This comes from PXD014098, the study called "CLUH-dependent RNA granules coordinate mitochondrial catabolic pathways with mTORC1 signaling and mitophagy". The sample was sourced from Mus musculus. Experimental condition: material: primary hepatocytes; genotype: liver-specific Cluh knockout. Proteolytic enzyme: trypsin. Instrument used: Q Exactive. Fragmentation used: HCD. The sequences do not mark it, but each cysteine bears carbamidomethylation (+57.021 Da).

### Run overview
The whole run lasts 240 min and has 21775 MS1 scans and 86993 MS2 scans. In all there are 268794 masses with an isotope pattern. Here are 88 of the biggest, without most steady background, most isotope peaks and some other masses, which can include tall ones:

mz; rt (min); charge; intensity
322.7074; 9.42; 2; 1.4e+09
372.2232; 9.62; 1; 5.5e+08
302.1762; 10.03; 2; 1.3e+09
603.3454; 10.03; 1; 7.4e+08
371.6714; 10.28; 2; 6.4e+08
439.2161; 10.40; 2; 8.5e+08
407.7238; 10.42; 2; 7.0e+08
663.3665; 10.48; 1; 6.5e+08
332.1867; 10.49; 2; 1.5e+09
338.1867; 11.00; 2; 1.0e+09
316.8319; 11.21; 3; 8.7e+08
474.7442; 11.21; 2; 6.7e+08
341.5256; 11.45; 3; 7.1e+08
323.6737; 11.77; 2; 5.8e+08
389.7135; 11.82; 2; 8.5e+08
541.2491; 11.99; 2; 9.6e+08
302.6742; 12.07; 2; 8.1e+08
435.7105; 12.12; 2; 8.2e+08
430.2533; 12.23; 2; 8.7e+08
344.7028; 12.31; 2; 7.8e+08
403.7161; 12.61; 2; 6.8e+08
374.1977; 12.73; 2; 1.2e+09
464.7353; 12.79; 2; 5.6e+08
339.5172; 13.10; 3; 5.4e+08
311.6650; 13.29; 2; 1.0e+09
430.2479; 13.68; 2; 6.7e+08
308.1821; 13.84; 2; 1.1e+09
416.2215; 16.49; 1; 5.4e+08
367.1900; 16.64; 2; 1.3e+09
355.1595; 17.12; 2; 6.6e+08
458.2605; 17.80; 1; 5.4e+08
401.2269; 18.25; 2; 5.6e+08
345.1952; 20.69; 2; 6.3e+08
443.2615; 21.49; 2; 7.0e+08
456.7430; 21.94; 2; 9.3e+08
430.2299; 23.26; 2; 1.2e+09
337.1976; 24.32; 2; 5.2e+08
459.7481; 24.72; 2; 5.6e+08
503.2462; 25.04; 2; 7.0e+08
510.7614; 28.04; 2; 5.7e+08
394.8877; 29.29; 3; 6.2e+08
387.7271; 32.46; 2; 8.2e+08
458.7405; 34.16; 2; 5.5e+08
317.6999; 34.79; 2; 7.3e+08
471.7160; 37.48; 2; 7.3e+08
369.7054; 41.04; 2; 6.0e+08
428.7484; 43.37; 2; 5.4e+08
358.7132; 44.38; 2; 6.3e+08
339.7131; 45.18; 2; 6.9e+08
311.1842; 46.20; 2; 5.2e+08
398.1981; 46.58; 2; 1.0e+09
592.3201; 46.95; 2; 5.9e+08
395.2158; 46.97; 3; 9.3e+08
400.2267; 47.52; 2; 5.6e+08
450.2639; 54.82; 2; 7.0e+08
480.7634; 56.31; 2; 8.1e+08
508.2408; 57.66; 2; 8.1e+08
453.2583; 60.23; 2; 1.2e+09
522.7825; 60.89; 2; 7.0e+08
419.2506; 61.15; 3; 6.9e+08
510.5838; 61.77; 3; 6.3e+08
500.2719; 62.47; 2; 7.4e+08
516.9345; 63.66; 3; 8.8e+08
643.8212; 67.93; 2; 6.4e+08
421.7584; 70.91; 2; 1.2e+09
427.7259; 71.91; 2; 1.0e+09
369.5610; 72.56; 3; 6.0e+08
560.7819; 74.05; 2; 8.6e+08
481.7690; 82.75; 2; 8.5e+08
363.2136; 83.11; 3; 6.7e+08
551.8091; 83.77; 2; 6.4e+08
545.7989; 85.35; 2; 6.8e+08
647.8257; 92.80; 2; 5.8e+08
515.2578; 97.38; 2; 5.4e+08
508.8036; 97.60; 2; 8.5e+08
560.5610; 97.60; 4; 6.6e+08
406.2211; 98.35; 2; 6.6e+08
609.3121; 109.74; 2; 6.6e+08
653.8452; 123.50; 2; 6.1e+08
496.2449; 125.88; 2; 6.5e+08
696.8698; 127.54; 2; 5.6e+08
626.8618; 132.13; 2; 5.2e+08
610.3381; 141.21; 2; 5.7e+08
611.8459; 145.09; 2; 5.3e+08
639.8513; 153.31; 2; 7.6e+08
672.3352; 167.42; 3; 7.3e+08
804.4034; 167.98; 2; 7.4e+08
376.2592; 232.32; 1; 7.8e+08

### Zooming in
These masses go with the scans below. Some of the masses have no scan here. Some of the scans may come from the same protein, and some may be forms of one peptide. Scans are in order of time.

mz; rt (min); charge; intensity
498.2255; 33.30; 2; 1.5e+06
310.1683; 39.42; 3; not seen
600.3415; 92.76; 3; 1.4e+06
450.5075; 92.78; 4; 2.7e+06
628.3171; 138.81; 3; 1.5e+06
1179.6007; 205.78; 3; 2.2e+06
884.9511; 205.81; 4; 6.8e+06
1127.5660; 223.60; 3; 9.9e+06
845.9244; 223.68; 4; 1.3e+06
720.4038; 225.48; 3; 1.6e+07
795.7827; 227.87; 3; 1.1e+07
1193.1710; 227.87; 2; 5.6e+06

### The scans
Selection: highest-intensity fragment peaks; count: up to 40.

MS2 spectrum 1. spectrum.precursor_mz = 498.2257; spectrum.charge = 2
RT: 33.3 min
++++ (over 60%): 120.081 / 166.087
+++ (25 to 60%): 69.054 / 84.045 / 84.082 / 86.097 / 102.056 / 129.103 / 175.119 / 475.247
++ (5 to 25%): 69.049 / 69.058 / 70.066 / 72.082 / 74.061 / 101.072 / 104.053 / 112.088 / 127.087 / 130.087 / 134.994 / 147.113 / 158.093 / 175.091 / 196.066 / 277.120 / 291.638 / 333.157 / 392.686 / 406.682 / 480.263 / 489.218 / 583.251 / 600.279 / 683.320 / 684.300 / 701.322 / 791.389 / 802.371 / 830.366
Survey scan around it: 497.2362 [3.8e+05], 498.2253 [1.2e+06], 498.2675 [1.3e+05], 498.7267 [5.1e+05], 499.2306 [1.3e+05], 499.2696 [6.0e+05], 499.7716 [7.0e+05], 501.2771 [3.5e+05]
Identified fragments:
  74.061 immonium T
  84.045 immonium E-H2O
  101.072 a1+
  102.056 immonium E
  112.088 immonium R-NH3
  120.081 immonium F
  166.087 y1+
  277.120 y2-H2O+
  291.638 b5-H2O++
  406.682 b7-H2O++
  489.218 precursor-H2O++
  583.251 b5-NH3+
  600.279 b5+
  683.320 b6-H2O+
  684.300 b6-NH3+
  701.322 b6+
  802.371 a7+
  830.366 b7+
Best hit: QAREDTEF
Estimated confidence: 90%
From: Calcyclin-binding protein (Cacybp, Q9CXW3)

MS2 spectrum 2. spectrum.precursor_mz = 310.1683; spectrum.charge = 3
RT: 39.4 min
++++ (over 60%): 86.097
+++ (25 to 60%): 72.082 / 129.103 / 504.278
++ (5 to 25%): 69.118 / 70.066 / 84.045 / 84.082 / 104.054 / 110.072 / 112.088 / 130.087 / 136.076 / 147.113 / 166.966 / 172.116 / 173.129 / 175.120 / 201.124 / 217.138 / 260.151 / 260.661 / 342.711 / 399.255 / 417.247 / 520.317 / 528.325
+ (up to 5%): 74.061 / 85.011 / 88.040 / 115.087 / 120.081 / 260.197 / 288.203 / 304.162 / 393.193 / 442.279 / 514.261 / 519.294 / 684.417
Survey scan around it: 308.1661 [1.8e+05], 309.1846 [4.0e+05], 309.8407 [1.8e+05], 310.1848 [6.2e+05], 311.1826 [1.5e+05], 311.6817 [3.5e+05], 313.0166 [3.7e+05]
Identified fragments: none
Best hit: no peptide assigned

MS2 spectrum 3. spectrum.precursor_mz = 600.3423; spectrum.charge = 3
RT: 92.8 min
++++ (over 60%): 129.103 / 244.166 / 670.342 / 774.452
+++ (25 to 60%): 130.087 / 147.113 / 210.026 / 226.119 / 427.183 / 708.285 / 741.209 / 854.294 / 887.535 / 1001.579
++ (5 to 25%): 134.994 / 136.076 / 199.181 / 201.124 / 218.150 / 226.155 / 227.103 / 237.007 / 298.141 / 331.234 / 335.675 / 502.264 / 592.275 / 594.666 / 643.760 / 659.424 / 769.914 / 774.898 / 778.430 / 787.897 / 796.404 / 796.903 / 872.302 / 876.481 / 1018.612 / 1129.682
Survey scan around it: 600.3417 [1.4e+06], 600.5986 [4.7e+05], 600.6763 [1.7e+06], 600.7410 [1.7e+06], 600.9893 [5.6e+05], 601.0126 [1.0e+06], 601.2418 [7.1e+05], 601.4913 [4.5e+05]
Identified fragments:
  129.103 y1-H2O+
  130.087 y1-NH3+
  136.076 immonium Y
  147.113 y1+
  199.181 a2+
  226.155 y2-H2O+
  227.103 internal-PE
  244.166 y2+
  298.141 internal-PEA
  335.675 y6++
  427.183 internal-PEAE
  594.666 precursor-NH3+++
  659.424 b5+
  670.342 y6+
  769.914 b13-NH3++
  774.452 b6+
  778.430 b13++
  887.535 b7+
  1001.579 b8+
  1129.682 b9+
Best hit: LLRIYDLNKPEAEPK
Estimated confidence: 99%
From: Serine-threonine kinase receptor-associated protein (Strap, Q9Z1Z2)

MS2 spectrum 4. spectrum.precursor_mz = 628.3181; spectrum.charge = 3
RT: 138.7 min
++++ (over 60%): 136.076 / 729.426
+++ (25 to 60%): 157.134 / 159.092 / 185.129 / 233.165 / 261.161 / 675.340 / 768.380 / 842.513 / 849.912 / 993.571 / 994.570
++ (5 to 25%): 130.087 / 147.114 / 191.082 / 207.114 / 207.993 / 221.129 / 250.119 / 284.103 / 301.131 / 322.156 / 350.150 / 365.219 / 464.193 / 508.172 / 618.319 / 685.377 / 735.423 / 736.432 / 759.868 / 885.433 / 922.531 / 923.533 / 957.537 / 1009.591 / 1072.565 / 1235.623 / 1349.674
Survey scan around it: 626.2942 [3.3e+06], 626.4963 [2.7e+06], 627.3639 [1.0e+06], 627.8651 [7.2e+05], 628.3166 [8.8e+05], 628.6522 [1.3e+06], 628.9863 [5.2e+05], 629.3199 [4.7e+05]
Identified fragments: none
Best hit: unknown

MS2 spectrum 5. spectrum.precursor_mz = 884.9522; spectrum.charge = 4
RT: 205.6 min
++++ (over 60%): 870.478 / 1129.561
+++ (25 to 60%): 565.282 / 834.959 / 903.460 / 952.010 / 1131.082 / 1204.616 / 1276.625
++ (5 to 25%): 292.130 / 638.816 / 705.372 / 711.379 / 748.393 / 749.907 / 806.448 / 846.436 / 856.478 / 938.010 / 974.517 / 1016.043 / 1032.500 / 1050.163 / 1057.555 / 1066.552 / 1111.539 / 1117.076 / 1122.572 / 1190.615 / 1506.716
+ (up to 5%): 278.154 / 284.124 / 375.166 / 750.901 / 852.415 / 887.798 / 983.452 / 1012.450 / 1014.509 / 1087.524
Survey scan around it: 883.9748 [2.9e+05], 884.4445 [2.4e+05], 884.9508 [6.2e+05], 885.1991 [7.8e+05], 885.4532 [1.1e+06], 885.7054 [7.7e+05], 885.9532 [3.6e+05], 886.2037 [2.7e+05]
Identified fragments:
  278.154 y2+
  284.124 internal-PEG
  292.130 internal-YQ
  565.282 y10++
  638.816 y11++
  711.379 b19+++
  749.907 b13++
  806.448 b14++
  834.959 b15++
  846.436 y7+
  903.460 y8+
  952.010 b17++
  1016.043 b18++
  1032.500 y9+
  1057.555 b19-H2O++
  1066.552 b19++
  1111.539 y10-H2O+
  1122.572 b20-NH3++
  1129.561 y10+
  1131.082 b20++
  1204.616 b21++
  1276.625 y11+
  1506.716 y13+
Best hit: RSEEALALPRDFLLGAYQTEFPEGPTEQLMK
Estimated confidence: 90%
From: Bifunctional epoxide hydrolase 2 (Ephx2, P34914)

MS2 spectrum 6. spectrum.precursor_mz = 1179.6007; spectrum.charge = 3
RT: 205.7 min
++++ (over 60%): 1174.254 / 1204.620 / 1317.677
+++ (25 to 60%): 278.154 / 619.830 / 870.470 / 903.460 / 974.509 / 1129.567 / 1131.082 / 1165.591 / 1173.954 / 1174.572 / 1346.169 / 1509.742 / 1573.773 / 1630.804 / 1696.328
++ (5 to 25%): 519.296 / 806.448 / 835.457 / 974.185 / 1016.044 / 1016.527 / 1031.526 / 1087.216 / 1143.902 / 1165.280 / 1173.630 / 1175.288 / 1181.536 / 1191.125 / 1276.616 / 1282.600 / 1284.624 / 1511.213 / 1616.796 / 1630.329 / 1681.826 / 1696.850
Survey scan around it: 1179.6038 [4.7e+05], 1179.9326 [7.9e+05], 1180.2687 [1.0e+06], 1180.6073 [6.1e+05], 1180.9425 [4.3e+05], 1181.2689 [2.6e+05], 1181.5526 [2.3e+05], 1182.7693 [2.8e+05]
The same neutral mass as scan 5, at another charge and at about the same time. The peaks in common include scan 5's b14++, b18++, b20++, b21++, y2+, y8+, y10+ and y11+.
Identified fragments:
  278.154 y2+
  519.296 y4+
  619.830 b11++
  806.448 b14++
  870.470 b8+
  903.460 y8+
  1016.044 b18++
  1129.567 y10+
  1131.082 b20++
  1204.620 b21++
  1276.616 y11+
  1317.677 b23++
  1346.169 b24++
  1509.742 b27++
  1573.773 b28++
  1630.329 b29++
  1681.826 y30-H2O++
Best hit: RSEEALALPRDFLLGAYQTEFPEGPTEQLMK
Estimated confidence: 90%
From: Bifunctional epoxide hydrolase 2 (Ephx2, P34914)

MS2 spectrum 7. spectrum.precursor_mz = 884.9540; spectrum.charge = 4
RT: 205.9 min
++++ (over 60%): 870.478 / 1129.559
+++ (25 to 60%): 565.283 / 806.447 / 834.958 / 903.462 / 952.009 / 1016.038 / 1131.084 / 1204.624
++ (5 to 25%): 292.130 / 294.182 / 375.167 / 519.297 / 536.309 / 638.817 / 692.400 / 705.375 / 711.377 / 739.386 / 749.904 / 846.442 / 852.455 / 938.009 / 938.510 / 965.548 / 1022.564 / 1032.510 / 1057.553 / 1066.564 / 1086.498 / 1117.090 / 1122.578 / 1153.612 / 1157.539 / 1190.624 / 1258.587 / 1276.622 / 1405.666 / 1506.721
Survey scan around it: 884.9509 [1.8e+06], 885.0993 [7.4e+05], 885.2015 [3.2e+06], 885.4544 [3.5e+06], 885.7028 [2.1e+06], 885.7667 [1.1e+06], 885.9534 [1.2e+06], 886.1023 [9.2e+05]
The same neutral mass as scan 6, at another charge and at about the same time. The peaks in common include scan 6's b14++, b18++, b20++, b21++, y4+, y8+, y10+ and y11+.
Identified fragments:
  292.130 internal-YQ
  519.297 y4+
  565.283 y10++
  638.817 y11++
  711.377 b19+++
  749.904 b13++
  806.447 b14++
  834.958 b15++
  846.442 y7+
  852.455 b8-H2O+
  870.478 b8+
  903.462 y8+
  952.009 b17++
  1016.038 b18++
  1032.510 y9+
  1057.553 b19-H2O++
  1066.564 b19++
  1122.578 b20-NH3++
  1129.559 y10+
  1131.084 b20++
  1204.624 b21++
  1276.622 y11+
  1405.666 y12+
  1506.721 y13+
Best hit: RSEEALALPRDFLLGAYQTEFPEGPTEQLMK
Estimated confidence: 90%
From: Bifunctional epoxide hydrolase 2 (Ephx2, P34914)

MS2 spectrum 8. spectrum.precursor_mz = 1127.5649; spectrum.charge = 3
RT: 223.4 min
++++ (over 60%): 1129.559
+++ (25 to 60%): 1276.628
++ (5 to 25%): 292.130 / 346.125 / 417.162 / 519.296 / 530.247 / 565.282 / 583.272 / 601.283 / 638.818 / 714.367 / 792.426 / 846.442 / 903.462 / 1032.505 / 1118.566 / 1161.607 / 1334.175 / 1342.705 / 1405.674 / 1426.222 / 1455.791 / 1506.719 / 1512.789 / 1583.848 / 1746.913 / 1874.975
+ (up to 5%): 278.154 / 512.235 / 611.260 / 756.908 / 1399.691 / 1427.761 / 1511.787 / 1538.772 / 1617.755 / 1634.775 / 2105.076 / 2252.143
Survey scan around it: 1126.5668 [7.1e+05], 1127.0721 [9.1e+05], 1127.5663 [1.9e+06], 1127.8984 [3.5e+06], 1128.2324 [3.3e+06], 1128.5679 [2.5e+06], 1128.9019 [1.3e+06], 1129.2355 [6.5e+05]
Compared with scan 5, the neutral mass is about 156.11 Da lighter. Recurring here: that scan's y7+, y8+, y9+, y10+, y10++, y11+, y11++ and y13+. Moved by the same mass, divided by the ion's charge: scan 5's b15++ to 756.908 (b14++ here).
Identified fragments:
  278.154 y2+
  292.130 internal-YQ
  346.125 b3+
  417.162 b4+
  512.235 b5-H2O+
  519.296 y4+
  530.247 b5+
  565.282 y10++
  583.272 b6-H2O+
  601.283 b6+
  638.818 y11++
  714.367 b7+
  756.908 b14++
  792.426 b15++
  846.442 y7+
  903.462 y8+
  1032.505 y9+
  1129.559 y10+
  1276.628 y11+
  1342.705 b12+
  1405.674 y12+
  1426.222 y25++
  1455.791 b13+
  1506.719 y13+
  1583.848 b15+
  1634.775 y14+
  1746.913 b16+
  1874.975 b17+
  2105.076 b19+
  2252.143 b20+
Best hit: SEEALALPRDFLLGAYQTEFPEGPTEQLMK
Estimated confidence: 99%
From: Bifunctional epoxide hydrolase 2 (Ephx2, P34914)

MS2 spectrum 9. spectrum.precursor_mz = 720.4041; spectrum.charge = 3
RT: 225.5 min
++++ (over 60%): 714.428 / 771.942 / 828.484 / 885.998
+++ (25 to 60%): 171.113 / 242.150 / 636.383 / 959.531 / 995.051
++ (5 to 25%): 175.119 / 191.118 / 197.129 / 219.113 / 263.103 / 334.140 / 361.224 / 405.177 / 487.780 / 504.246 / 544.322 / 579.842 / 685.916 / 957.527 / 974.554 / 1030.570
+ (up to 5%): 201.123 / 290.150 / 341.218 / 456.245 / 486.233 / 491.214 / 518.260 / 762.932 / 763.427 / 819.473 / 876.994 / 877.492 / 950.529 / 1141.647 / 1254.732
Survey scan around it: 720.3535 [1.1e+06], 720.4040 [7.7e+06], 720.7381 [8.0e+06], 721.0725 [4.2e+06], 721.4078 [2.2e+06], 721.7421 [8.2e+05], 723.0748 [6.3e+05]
Identified fragments:
  171.113 b2+
  175.119 y1+
  191.118 internal-AF-CO
  201.123 internal-SI
  219.113 internal-AF
  242.150 b3+
  263.103 internal-FD
  290.150 internal-AAF
  334.140 internal-AFD
  341.218 internal-GVLA
  405.177 internal-AAFD
  486.233 b5-H2O+
  487.780 y9++
  491.214 internal-FDLD
  504.246 b5+
  544.322 y10++
  579.842 y11++
  636.383 y12++
  685.916 y13++
  714.428 y14++
  762.932 y15-H2O++
  763.427 y15-NH3++
  771.942 y15++
  819.473 y16-H2O++
  828.484 y16++
  876.994 y17-H2O++
  877.492 y8+
  885.998 y17++
  950.529 y18-H2O++
  957.527 y9-NH3+
  959.531 y18++
  974.554 y9+
  995.051 y19++
  1030.570 y20++
  1141.647 y11-NH3+
  1254.732 y12-NH3+
Best hit: VAAFDLDGVLALPSIAGAFRR
Estimated confidence: 99%
From: Bifunctional epoxide hydrolase 2 (Ephx2, P34914)

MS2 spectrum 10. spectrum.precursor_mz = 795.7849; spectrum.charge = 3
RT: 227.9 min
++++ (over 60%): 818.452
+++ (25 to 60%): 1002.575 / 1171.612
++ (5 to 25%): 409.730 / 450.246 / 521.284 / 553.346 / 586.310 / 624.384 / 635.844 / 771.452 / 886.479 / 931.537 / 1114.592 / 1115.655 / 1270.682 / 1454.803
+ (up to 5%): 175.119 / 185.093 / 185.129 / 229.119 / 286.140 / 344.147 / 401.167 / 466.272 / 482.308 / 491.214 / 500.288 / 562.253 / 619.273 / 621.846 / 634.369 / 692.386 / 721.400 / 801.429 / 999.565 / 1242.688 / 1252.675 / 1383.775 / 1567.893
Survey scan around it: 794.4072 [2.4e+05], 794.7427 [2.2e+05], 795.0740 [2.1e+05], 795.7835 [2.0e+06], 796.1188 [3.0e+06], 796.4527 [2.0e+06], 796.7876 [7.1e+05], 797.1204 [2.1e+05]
Identified fragments:
  175.119 y1+
  185.093 internal-PS
  185.129 internal-LA
  229.119 internal-DL
  286.140 internal-LDG
  344.147 internal-DLD
  401.167 internal-DLDG
  409.730 y8++
  450.246 y4+
  466.272 y9++
  482.308 b4+
  491.214 internal-FDLD
  500.288 b9++
  521.284 y5+
  553.346 b5+
  586.310 b11++
  624.384 b6+
  634.369 y6+
  635.844 b12++
  692.386 b13++
  721.400 y7+
  771.452 b7+
  801.429 y8-NH3+
  818.452 y8+
  886.479 b8+
  931.537 y9+
  999.565 b9+
  1002.575 y10+
  1114.592 b10+
  1115.655 y11+
  1171.612 b11+
  1242.688 a12+
  1252.675 b12-H2O+
  1270.682 b12+
  1383.775 b13+
  1454.803 b14+
  1567.893 b15+
Best hit: [Acetyl]-ALRVAAFDLDGVLALPSIAGAFR
Estimated confidence: 99%
From: Bifunctional epoxide hydrolase 2 (Ephx2, P34914)

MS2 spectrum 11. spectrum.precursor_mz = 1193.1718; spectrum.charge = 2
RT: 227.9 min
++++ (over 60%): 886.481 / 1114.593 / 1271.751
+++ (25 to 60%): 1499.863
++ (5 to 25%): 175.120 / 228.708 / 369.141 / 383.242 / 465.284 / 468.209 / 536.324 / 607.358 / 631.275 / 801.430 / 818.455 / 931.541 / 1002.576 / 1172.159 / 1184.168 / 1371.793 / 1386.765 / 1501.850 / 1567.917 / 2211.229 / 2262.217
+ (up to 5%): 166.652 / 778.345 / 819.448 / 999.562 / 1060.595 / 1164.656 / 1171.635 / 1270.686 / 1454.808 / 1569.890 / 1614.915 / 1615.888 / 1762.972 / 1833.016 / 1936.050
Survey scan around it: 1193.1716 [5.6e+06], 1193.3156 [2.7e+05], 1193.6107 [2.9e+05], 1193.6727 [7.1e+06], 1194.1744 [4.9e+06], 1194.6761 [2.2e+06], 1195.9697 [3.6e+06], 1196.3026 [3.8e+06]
The same neutral mass as scan 10, at another charge and at about the same time. Recurring here: that scan's b9+, b10+, b12+, b14+, y1+, y8+, y9+ and y10+.
Identified fragments:
  175.120 y1+
  383.242 b3+
  465.284 b4-NH3+
  536.324 b5-NH3+
  607.358 b6-NH3+
  801.430 y8-NH3+
  818.455 y8+
  886.481 b8+
  931.541 y9+
  999.562 b9+
  1002.576 y10+
  1114.593 b10+
  1184.168 precursor-H2O++
  1270.686 b12+
  1271.751 y13+
  1454.808 b14+
  1499.863 y15+
  2211.229 b22+
Best hit: [Acetyl]-ALRVAAFDLDGVLALPSIAGAFR
Estimated confidence: 99%
From: Bifunctional epoxide hydrolase 2 (Ephx2, P34914)

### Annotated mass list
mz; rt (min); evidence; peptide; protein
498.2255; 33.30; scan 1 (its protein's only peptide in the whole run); QAREDTEF; Cacybp (rests on one peptide)
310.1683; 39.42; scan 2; not assigned; -
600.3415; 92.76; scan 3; LLRIYDLNKPEAEPK; Strap
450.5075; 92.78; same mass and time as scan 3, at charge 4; LLRIYDLNKPEAEPK; Strap
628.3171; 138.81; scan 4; not assigned; -
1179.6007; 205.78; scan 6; RSEEALALPRDFLLGAYQTEFPEGPTEQLMK; Ephx2
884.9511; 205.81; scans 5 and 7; RSEEALALPRDFLLGAYQTEFPEGPTEQLMK; Ephx2
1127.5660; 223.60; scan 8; SEEALALPRDFLLGAYQTEFPEGPTEQLMK; Ephx2
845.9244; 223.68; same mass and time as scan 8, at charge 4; SEEALALPRDFLLGAYQTEFPEGPTEQLMK; Ephx2
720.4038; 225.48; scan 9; VAAFDLDGVLALPSIAGAFRR; Ephx2
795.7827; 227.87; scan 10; [Acetyl]-ALRVAAFDLDGVLALPSIAGAFR; Ephx2
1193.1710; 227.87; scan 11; [Acetyl]-ALRVAAFDLDGVLALPSIAGAFR; Ephx2

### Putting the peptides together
- Scans 5, 6, 7, 8, 9, 10 and 11: 4 peptides of Bifunctional epoxide hydrolase 2 (Ephx2, P34914). These scans cover residues 2-55 of its 554 residues.